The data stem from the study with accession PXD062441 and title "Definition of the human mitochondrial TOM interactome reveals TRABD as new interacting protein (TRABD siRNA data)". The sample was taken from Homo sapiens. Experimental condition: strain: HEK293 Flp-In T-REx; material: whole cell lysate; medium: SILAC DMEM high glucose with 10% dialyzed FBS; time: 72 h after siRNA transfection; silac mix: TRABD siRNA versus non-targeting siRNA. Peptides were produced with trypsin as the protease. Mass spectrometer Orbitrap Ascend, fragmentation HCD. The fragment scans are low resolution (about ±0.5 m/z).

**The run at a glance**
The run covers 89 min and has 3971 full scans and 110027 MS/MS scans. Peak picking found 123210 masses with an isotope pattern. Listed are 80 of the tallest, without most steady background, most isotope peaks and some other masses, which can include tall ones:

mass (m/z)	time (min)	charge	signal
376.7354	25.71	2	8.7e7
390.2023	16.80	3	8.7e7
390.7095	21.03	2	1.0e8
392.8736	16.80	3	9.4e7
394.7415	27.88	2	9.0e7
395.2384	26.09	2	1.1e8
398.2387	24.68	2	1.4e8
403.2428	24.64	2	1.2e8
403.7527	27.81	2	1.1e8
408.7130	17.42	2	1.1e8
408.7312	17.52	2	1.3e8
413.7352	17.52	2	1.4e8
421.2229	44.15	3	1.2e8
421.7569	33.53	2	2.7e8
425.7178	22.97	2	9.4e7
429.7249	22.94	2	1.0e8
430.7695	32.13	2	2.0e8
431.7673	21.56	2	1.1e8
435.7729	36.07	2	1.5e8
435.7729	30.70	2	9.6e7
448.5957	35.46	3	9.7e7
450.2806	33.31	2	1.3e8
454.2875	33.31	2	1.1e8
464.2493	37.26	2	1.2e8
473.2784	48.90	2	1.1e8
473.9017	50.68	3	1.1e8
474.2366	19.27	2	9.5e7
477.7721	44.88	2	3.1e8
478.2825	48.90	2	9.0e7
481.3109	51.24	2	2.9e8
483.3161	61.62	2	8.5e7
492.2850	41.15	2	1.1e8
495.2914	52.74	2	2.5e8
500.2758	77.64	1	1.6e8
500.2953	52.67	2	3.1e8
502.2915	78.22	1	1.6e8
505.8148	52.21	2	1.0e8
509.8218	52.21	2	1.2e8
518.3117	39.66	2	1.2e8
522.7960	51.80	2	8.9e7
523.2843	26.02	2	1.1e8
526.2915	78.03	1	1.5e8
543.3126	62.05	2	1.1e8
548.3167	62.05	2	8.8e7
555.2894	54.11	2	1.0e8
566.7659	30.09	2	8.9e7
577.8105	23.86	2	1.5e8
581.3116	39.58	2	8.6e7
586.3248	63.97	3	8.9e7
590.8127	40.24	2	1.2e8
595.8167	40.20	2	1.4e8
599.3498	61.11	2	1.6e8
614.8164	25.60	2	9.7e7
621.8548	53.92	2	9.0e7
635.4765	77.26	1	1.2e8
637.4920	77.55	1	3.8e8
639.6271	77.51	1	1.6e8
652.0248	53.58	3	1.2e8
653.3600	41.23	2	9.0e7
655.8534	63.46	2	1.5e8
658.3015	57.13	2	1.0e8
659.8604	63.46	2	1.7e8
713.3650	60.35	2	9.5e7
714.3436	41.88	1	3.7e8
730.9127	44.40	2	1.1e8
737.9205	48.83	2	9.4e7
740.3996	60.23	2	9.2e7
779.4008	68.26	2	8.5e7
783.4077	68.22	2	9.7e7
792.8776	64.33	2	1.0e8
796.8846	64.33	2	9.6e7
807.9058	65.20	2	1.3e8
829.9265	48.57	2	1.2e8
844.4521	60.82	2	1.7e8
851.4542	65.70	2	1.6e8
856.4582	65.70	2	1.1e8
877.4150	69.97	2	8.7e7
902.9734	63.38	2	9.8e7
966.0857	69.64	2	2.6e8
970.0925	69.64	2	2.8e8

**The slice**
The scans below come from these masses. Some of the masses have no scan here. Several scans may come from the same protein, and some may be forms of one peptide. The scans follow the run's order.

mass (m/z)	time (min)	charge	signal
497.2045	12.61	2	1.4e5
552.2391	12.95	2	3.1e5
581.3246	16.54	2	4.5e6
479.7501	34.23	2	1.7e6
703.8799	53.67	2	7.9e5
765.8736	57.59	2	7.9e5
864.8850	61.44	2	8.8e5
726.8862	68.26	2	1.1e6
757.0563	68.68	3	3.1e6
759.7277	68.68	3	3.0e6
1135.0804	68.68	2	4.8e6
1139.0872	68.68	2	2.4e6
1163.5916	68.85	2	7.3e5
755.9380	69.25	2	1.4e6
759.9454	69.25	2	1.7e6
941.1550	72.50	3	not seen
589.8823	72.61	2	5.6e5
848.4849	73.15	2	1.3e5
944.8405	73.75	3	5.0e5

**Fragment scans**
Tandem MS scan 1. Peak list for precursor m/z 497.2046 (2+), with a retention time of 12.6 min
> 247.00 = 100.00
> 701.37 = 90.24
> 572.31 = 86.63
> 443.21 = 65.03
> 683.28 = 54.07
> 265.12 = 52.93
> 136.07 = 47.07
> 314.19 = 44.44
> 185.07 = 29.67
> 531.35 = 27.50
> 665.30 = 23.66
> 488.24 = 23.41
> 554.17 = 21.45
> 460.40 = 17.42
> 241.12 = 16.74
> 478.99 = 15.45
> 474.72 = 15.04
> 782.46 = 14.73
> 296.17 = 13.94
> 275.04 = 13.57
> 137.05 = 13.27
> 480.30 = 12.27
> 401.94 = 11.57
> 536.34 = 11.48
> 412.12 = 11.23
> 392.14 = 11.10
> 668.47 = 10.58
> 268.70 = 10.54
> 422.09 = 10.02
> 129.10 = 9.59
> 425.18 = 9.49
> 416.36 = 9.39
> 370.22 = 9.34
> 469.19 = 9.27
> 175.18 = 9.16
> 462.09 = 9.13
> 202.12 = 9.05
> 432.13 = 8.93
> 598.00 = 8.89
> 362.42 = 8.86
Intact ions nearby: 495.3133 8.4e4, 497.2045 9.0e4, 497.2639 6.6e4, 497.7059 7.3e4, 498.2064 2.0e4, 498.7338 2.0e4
Annotated peaks:
  701.37 y5
  572.31 y4
  443.21 y3
  265.12 a2
  136.07 Y immonium
  314.19 y2
  185.07 y1
  488.24 prec-H2O++
  296.17 y2-H2O
  275.04 b2-H2O
  422.09 b3
  425.18 y3-H2O
Possible sequences:
#1 EYEEEER(+10): 99%
Protein: Hsp90 co-chaperone Cdc37 (CDC37, Q16543)

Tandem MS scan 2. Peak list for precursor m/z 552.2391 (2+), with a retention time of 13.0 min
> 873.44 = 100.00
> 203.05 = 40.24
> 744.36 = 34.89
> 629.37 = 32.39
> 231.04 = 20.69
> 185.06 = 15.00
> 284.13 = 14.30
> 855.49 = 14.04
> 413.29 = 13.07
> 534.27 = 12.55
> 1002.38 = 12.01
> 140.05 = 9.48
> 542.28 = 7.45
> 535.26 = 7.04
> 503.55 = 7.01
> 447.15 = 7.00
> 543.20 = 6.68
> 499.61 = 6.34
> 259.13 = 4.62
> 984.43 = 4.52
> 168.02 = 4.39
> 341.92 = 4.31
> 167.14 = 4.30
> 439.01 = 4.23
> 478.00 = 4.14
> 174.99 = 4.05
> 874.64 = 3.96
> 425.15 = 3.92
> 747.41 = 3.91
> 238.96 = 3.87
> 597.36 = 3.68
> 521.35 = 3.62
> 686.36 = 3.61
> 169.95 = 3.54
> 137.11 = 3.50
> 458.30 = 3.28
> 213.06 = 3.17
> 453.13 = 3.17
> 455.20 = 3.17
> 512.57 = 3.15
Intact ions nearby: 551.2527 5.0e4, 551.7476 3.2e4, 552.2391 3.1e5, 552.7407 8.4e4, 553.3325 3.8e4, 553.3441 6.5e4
Annotated peaks:
  873.44 y7
  203.05 a2
  744.36 y6
  629.37 y5
  231.04 b2
  185.06 y1
  284.13 y2
  855.49 y7-H2O
  413.29 y3
  534.27 a5
  1002.38 y8
  542.28 y4
  447.15 a4
  984.43 y8-H2O
  168.02 y1-NH3
  167.14 y1-H2O
  213.06 b2-H2O
Possible sequences:
#1 TEEDSEEVR(+10): 99%
Protein: Hsp90 co-chaperone Cdc37 (CDC37, Q16543)

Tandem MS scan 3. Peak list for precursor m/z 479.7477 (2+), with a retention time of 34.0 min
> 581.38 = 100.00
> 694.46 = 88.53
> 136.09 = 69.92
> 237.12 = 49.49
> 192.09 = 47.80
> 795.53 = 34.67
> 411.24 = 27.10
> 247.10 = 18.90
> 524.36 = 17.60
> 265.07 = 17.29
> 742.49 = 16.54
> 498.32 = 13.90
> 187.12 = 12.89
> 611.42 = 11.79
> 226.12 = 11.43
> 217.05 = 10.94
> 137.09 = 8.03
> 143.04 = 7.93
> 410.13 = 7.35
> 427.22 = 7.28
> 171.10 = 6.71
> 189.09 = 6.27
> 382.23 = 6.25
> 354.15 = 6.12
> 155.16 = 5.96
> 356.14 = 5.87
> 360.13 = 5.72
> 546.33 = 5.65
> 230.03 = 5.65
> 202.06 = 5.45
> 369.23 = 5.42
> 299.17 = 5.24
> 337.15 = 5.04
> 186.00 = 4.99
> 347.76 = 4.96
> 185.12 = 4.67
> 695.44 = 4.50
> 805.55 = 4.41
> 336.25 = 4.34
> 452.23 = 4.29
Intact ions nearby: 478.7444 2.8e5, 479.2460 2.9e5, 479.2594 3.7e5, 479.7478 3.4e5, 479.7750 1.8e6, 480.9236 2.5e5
Annotated peaks:
  742.49 y6
  498.32 y4
  611.42 y5
  217.05 b2
  189.09 a2
  369.23 y3
  185.12 y1
Possible sequences:
#1 SEMIEAIR(+10): 80%
#2 another sequence or form: 20%
Protein: Pumilio homolog 3 (PUM3, Q15397), if the peptide is right

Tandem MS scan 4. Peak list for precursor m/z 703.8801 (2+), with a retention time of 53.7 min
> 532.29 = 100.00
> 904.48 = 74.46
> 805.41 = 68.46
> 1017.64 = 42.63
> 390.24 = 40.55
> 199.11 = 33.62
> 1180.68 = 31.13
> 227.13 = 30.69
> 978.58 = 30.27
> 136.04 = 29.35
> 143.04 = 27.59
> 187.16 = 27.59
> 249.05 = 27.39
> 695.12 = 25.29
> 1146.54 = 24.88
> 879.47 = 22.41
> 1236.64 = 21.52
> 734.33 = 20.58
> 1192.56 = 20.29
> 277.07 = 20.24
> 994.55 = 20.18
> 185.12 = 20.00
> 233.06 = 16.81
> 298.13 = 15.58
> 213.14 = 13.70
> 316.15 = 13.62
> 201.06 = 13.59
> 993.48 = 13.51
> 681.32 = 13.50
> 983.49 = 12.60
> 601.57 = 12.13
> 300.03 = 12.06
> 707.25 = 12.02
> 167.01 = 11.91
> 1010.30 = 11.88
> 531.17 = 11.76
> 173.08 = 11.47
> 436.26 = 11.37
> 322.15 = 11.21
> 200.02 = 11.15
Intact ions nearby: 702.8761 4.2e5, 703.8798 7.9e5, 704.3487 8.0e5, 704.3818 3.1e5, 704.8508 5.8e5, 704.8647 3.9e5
Annotated peaks:
  532.29 y4
  904.48 y8
  805.41 y7
  1017.64 y9
  390.24 b3
  199.11 a2
  1180.68 y10
  227.13 b2
  136.04 Y immonium
  695.12 prec-H2O++
  734.33 y6
  185.12 y1
Possible sequences:
#1 ILYIVASDPYSR(+10): 99%
Protein: E3 ubiquitin-protein ligase HECTD1 (HECTD1, Q9ULT8)

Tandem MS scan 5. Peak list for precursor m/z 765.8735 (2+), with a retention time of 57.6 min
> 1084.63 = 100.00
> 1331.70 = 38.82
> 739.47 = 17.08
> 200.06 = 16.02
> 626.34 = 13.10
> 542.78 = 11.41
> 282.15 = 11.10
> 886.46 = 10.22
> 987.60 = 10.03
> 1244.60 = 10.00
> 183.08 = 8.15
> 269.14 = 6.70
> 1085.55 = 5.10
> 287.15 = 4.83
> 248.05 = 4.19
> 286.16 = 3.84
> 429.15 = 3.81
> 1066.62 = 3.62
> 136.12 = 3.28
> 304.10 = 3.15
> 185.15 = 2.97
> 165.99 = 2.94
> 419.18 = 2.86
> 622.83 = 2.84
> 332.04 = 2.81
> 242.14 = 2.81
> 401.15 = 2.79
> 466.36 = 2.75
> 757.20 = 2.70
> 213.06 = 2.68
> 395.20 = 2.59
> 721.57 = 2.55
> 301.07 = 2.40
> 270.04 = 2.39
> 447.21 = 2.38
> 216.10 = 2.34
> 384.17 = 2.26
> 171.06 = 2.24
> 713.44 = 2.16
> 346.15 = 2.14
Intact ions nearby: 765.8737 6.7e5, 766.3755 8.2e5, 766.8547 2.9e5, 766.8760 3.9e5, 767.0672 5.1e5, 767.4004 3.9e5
Annotated peaks:
  1084.63 y9
  1331.70 y11
  739.47 y6
  200.06 b2
  626.34 y5
  542.78 y9++
  282.15 y2
  886.46 y7
  987.60 y8
  1244.60 y10
  183.08 b2-NH3
  269.14 b3-H2O
  1085.55 y9 M+1
  287.15 b3
  429.15 b4-H2O
  1066.62 y9-H2O
  185.15 y1
  419.18 a4
  622.83 y10++
  466.36 y4
  395.20 y3
  447.21 b4
Possible sequences:
#1 AQSC(cam)PTFLC(cam)ALPR(+10): 99%
Protein: ATP synthase mitochondrial F1 complex assembly factor 1 (ATPAF1, Q5TC12)

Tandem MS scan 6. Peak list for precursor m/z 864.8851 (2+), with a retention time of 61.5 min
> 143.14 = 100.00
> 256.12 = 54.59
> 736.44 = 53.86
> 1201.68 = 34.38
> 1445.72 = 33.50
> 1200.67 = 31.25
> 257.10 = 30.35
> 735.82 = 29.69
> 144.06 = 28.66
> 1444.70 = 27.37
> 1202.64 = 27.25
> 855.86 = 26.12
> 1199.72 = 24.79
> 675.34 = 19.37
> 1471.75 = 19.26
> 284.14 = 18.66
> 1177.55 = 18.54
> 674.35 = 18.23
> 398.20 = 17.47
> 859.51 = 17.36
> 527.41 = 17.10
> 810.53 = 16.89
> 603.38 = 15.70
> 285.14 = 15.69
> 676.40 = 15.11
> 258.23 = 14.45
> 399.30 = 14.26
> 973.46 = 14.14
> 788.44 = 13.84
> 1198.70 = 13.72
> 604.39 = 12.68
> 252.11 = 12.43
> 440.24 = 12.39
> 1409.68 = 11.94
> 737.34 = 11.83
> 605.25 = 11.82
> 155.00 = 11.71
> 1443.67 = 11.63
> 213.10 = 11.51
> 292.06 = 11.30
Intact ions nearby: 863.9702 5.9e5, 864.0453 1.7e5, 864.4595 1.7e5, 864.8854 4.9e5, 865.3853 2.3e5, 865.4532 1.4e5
Annotated peaks:
  855.86 prec-H2O++
  284.14 y2-H2O
  1177.55 y10
  859.51 y7
  973.46 y8
  1409.68 b12-H2O
  155.00 y1
  292.06 b2
Possible sequences:
#1 QYMEGFNDELEAFK(+8): 80%
#2 another sequence or form: 20%
Protein: Hsp90 co-chaperone Cdc37 (CDC37, Q16543), if the peptide is right

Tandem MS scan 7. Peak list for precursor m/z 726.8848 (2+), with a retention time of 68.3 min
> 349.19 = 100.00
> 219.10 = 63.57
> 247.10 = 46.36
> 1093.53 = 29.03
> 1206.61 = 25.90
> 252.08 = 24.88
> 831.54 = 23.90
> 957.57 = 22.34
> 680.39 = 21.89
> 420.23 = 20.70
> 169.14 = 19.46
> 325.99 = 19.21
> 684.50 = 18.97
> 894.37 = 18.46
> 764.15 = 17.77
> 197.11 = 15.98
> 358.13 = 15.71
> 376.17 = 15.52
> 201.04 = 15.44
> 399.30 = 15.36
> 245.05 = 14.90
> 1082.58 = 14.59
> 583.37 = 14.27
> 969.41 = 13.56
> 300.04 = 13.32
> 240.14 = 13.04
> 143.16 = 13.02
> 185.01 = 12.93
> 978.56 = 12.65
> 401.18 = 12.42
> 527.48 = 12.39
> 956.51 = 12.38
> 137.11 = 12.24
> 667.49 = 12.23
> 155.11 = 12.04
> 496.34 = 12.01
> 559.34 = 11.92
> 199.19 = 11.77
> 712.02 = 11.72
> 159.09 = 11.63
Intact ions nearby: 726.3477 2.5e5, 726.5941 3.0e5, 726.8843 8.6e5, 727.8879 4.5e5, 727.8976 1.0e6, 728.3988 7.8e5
Annotated peaks:
  349.19 y3
  219.10 a2
  247.10 b2
  1093.53 y9
  1206.61 y10
  252.08 y2
  831.54 y7
  420.23 y4
  684.50 y6
  583.37 y5
  978.56 y8
  137.11 y1-H2O
  155.11 y1
Possible sequences:
#1 VFLDFFTYAPPK(+8): 99%
Protein: Pumilio homolog 3 (PUM3, Q15397)

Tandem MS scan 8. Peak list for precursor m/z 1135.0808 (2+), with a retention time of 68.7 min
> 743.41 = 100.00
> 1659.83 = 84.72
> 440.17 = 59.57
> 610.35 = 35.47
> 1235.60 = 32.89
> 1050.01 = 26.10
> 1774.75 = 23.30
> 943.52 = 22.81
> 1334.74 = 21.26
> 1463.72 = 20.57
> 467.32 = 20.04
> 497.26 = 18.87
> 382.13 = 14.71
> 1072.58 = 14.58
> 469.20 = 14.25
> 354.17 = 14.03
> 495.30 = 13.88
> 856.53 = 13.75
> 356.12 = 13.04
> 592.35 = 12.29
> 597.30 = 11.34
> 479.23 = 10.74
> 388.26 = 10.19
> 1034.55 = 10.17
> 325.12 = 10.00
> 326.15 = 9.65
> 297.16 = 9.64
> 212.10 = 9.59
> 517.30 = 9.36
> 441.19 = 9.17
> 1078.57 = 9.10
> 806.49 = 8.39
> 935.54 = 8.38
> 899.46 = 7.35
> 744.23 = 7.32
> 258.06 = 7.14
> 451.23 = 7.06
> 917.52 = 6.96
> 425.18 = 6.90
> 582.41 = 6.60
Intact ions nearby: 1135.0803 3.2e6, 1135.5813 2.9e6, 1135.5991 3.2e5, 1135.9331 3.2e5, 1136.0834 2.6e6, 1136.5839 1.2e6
Annotated peaks:
  743.41 y6
  1659.83 y14
  610.35 b7
  1235.60 y10
  1050.01 y19++
  1774.75 y15
  943.52 y8
  1334.74 y11
  1463.72 y12
  467.32 a6
  382.13 b5
  1072.58 y9
  354.17 a5
  495.30 b6
  856.53 y7
  592.35 b7-H2O
  388.26 y3
  1034.55 b11
  325.12 b4
  297.16 a4
  517.30 y4
  1078.57 y20++
  806.49 b9
  935.54 b10
  744.23 y6 M+1
  258.06 y2-NH3
  917.52 b10-H2O
  582.41 a7
Possible sequences:
#1 LGPGGLDPVEVYESLPEELQK: 99%
Protein: Hsp90 co-chaperone Cdc37 (CDC37, Q16543)

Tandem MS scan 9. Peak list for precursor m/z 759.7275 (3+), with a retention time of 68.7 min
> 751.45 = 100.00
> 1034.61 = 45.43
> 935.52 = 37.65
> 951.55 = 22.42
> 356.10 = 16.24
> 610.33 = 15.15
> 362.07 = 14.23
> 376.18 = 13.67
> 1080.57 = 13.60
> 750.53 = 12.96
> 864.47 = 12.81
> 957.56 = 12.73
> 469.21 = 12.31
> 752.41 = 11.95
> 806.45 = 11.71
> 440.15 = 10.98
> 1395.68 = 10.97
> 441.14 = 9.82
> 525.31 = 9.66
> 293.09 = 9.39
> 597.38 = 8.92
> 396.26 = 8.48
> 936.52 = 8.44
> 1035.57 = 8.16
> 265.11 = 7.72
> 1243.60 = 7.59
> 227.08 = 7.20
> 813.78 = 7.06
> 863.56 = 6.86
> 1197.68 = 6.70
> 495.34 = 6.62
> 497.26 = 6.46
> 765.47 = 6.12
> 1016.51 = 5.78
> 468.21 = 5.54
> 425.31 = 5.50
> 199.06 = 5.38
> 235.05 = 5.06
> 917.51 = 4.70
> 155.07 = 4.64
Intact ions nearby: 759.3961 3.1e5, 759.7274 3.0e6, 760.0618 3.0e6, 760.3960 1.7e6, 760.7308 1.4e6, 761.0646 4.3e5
Against scan 8, this peptide measures about 8.01 Da heavier. The peaks in common include that scan's b6, b7, b9, b10 and b11. Shifted by that mass: scan 8's y3 to 396.26, y4 to 525.31, y6 to 751.45, y7 to 864.47, y8 to 951.55.
Annotated peaks:
  751.45 y6
  1034.61 b11
  935.52 b10
  951.55 y8
  610.33 b7
  376.18 y6++
  1080.57 y9
  864.47 y7
  752.41 y6 M+1
  806.45 b9
  1395.68 b14-H2O
  525.31 y4
  396.26 y3
  936.52 b10 M+1
  1035.57 b11 M+1
  265.11 y2-H2O
  1243.60 y10
  1197.68 b12
  495.34 b6
  1016.51 b11-H2O
  468.21 b10++
  917.51 b10-H2O
  155.07 y1
Possible sequences:
#1 LGPGGLDPVEVYESLPEELQK(+8): 99%
Protein: Hsp90 co-chaperone Cdc37 (CDC37, Q16543)

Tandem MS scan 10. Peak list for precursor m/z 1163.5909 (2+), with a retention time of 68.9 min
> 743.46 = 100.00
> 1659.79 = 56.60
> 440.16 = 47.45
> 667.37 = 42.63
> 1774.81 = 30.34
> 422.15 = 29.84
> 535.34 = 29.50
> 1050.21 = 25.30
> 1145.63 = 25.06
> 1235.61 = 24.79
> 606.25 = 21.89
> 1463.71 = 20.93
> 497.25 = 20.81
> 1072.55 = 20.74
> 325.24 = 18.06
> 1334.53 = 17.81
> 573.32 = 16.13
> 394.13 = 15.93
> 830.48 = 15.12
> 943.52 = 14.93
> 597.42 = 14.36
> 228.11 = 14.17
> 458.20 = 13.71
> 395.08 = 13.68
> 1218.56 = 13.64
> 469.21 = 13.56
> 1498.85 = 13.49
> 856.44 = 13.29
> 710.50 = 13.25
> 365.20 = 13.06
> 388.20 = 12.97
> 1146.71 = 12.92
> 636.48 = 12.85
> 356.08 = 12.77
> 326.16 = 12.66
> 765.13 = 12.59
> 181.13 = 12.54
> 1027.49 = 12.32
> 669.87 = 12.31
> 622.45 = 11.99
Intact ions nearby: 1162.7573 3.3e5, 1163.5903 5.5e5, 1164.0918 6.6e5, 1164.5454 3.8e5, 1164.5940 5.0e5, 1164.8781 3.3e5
Relative to scan 8, the neutral mass is about 57.02 Da heavier. Shared peaks include that scan's y8, y9, y10, y11, y12, y14, y15 and y19++. Moved by the same mass: that scan's b7 to 667.37.
Annotated peaks:
  743.46 y6
  1659.79 y14
  667.37 b7
  1774.81 y15
  422.15 b5-NH3
  1050.21 y19++
  1235.61 y10
  1463.71 y12
  1072.55 y9
  325.24 b3
  1334.53 y11
  830.48 y14++
  943.52 y8
  228.11 b2
  1218.56 y10-NH3
  856.44 y7
  365.20 b4-NH3
  388.20 y3
Possible sequences:
#1 (cam)-LGPGGLDPVEVYESLPEELQK: 55%
#2 another sequence or form: 45%
Protein: Hsp90 co-chaperone Cdc37 (CDC37, Q16543), if the peptide is right

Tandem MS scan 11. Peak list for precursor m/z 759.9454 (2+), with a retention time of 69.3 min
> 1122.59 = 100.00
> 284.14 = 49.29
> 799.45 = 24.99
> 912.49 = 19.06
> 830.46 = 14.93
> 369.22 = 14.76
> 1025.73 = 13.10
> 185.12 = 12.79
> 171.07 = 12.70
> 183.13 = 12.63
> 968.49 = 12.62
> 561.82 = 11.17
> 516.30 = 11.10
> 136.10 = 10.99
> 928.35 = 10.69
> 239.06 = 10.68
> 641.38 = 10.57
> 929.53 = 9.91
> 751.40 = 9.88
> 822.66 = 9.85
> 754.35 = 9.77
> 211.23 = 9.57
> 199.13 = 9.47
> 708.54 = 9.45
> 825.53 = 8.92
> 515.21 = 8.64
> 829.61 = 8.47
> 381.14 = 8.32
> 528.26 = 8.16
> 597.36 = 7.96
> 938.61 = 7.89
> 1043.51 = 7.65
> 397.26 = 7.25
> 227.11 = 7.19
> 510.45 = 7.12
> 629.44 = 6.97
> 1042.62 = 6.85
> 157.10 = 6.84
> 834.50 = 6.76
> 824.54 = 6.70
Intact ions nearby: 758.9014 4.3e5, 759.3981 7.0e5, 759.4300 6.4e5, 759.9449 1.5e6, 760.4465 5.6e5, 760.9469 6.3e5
Annotated peaks:
  1122.59 y10
  284.14 b3
  799.45 y7
  912.49 y8
  369.22 y3
  1025.73 y9
  171.07 b2
  561.82 y10++
  597.36 y5
  397.26 b4
Possible sequences:
#1 LGLIPLISDDIVDK(+8): 99%
Protein: DNA-directed RNA polymerase II subunit RPB3 (POLR2C, P19387)

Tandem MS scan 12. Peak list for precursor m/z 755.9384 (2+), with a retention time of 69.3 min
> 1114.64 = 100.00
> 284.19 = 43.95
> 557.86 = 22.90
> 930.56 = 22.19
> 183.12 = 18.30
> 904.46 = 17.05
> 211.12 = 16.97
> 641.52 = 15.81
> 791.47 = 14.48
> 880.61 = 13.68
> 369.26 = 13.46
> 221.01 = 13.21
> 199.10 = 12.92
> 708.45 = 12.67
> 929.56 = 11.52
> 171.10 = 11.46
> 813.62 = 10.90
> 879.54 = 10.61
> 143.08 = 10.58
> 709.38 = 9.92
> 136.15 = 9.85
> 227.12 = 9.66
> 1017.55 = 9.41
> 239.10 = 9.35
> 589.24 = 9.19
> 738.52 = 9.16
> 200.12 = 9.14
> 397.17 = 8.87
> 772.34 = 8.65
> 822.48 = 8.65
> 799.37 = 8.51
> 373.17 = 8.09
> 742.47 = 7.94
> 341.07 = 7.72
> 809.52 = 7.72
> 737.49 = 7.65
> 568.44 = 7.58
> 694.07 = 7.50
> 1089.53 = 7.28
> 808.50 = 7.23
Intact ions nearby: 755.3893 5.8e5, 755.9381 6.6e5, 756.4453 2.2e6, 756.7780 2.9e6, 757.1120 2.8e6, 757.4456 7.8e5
Against scan 11, this peptide measures about 8.01 Da lighter. Recurring here: scan 11's b2, b3 and b4. Shifted by that mass: that scan's y5 to 589.24, y7 to 791.47, y8 to 904.46, y9 to 1017.55, y10 to 1114.64.
Annotated peaks:
  1114.64 y10
  284.19 b3
  557.86 y10++
  904.46 y8
  791.47 y7
  369.26 a4
  171.10 b2
  143.08 a2
  1017.55 y9
  589.24 y5
  397.17 b4
Possible sequences:
#1 LGLIPLISDDIVDK: 99%
Protein: DNA-directed RNA polymerase II subunit RPB3 (POLR2C, P19387)

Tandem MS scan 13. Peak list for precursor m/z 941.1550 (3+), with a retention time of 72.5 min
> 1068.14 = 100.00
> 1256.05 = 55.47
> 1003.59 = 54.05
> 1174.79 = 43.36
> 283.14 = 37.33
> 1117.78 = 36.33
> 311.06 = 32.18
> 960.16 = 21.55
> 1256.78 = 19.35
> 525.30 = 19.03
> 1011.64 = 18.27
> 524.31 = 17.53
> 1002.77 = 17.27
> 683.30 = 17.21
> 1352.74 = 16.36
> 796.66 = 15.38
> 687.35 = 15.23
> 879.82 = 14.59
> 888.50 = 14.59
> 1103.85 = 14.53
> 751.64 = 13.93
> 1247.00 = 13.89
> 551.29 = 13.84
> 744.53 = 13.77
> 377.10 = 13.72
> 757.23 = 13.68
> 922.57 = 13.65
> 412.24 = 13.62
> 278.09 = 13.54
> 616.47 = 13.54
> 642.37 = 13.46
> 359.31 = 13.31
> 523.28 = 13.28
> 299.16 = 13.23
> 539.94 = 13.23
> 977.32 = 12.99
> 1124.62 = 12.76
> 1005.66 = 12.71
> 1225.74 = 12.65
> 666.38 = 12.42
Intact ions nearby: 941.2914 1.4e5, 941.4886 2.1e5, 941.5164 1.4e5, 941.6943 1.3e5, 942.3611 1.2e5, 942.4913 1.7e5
Annotated peaks:
  1068.14 y20++
  1256.05 y23++
  1003.59 y19++
  1174.79 y22++
  283.14 a2
  1117.78 y21++
  311.06 b2
  960.16 y18++
  525.30 y5
  683.30 y7
  796.66 y8
  687.35 b5
  879.82 y17++
  751.64 y14++
  412.24 y4
  666.38 y7-NH3
Possible sequences:
#1 FYYNVESC(cam)GSLR(+10)PETIVLSALSGLK(+8): 99%
Protein: DNA-directed RNA polymerase II subunit RPB3 (POLR2C, P19387)

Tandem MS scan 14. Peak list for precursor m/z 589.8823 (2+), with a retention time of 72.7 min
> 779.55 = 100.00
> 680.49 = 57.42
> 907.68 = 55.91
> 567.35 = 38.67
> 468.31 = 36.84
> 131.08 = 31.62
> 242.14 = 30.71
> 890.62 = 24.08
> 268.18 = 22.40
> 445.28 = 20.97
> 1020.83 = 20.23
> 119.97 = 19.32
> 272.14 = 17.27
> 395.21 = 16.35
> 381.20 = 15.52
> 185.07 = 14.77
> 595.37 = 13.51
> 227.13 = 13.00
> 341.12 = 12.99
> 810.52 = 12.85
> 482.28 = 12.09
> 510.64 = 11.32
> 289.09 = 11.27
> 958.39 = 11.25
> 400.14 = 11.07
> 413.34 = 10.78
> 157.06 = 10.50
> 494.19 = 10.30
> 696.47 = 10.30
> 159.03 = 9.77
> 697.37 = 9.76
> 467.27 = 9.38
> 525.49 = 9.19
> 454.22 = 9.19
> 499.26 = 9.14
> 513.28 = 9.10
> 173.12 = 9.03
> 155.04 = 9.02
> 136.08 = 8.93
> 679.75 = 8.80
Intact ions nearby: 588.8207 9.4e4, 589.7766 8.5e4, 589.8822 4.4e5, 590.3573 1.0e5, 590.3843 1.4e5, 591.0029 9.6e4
Annotated peaks:
  779.55 y7
  680.49 y6
  907.68 y8
  567.35 y5
  468.31 y4
  131.08 a2
  268.18 y2
  272.14 b3
  381.20 y3
  595.37 b6-NH3
  482.28 b5-NH3
  400.14 b4
  159.03 b2
  454.22 y8++
  499.26 b5
  155.04 y1
Possible sequences:
#1 SALQVLVSILK(+8): 99%
Protein: Condensin-2 complex subunit D3 (NCAPD3, P42695)

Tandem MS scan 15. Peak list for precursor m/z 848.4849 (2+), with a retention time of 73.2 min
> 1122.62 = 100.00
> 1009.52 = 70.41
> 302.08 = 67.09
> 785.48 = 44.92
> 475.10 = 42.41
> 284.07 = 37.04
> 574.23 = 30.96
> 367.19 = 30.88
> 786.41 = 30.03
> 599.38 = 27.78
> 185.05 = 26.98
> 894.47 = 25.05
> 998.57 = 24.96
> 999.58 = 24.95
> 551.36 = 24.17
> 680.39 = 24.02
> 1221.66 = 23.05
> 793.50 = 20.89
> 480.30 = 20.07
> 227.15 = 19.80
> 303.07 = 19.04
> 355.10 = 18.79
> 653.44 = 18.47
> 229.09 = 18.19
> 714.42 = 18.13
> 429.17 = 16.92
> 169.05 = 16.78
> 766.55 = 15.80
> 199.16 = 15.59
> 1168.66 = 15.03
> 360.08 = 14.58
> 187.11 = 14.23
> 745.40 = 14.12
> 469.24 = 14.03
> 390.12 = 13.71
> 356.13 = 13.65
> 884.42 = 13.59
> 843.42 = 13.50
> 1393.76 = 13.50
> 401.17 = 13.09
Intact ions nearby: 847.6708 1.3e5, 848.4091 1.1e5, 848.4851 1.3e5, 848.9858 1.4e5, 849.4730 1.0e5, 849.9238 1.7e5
Annotated peaks:
  1122.62 y9
  574.23 b5
  185.05 y1 or b2
  653.44 y5
  766.55 y6
Possible sequences:
#1 ALEFLDQLLLQNIR(+10): 40%
#2 another sequence or form: 60%
Protein: Condensin-2 complex subunit D3 (NCAPD3, P42695), if the peptide is right

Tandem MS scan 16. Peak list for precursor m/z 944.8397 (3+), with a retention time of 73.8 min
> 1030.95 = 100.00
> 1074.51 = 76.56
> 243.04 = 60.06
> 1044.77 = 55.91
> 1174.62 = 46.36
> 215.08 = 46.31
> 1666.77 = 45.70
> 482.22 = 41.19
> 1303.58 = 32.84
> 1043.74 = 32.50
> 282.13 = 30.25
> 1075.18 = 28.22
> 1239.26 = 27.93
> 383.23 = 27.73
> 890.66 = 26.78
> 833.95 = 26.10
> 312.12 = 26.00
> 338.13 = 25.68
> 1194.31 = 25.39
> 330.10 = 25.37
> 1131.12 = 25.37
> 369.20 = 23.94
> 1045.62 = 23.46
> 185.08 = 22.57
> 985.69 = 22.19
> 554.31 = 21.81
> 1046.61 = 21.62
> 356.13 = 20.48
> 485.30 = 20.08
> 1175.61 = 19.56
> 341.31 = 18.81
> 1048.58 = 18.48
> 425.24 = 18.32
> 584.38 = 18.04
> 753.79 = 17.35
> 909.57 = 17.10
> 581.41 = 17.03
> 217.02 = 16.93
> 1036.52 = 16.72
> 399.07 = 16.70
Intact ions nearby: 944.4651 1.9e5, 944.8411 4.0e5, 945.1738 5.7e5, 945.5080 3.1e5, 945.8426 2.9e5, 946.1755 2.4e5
Annotated peaks:
  1030.95 y18++
  1074.51 y19++
  243.04 b2
  1174.62 y21++
  215.08 a2
  1666.77 y14
  482.22 y4
  1303.58 y11
  1239.26 y22++
  383.23 y3
  890.66 y15++
  833.95 y14++
  338.13 b3-H2O
  1131.12 y20++
  356.13 b3
  485.30 b4
  909.57 y8
  581.41 y5
  1036.52 b10-NH3
Possible sequences:
#1 ELLESISPALLSYLQEHAQEVVLDK(+8): 99%
Protein: Pumilio homolog 3 (PUM3, Q15397)

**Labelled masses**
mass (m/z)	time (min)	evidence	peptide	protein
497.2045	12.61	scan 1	EYEEEER(+10)	CDC37
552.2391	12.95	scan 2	TEEDSEEVR(+10)	CDC37
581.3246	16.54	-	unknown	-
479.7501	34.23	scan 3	SEMIEAIR(+10) (uncertain)	PUM3, if the peptide is right
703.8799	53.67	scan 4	ILYIVASDPYSR(+10)	HECTD1
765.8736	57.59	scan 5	AQSC(cam)PTFLC(cam)ALPR(+10)	ATPAF1
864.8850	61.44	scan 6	QYMEGFNDELEAFK(+8) (uncertain)	CDC37, if the peptide is right
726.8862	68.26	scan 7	VFLDFFTYAPPK(+8)	PUM3
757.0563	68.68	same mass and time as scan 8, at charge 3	LGPGGLDPVEVYESLPEELQK	CDC37
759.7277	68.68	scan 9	LGPGGLDPVEVYESLPEELQK(+8)	CDC37
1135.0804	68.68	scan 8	LGPGGLDPVEVYESLPEELQK	CDC37
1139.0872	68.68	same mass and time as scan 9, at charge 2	LGPGGLDPVEVYESLPEELQK(+8)	CDC37
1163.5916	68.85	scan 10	(cam)-LGPGGLDPVEVYESLPEELQK (uncertain)	CDC37, if the peptide is right
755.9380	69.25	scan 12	LGLIPLISDDIVDK	POLR2C
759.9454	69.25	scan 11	LGLIPLISDDIVDK(+8)	POLR2C
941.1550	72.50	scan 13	FYYNVESC(cam)GSLR(+10)PETIVLSALSGLK(+8)	POLR2C
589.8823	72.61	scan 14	SALQVLVSILK(+8)	NCAPD3
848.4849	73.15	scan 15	ALEFLDQLLLQNIR(+10) (only a guess)	NCAPD3, if the peptide is right
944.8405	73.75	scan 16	ELLESISPALLSYLQEHAQEVVLDK(+8)	PUM3

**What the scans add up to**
- Scans 1, 2, 8 and 9: 3 peptides of Hsp90 co-chaperone Cdc37 (CDC37, Q16543). These scans cover residues 136-144, 277-283 and 287-307 of its 378 residues. Scans 6 and 10 may belong here too.
- Scans 7 and 16: 2 peptides of Pumilio homolog 3 (PUM3, Q15397). These scans cover residues 331-342 and 481-505 of its 648 residues. Scan 3 may belong here too.
- Scans 11, 12 and 13: 2 peptides of DNA-directed RNA polymerase II subunit RPB3 (POLR2C, P19387). These scans cover residues 68-81 and 229-253 of its 275 residues.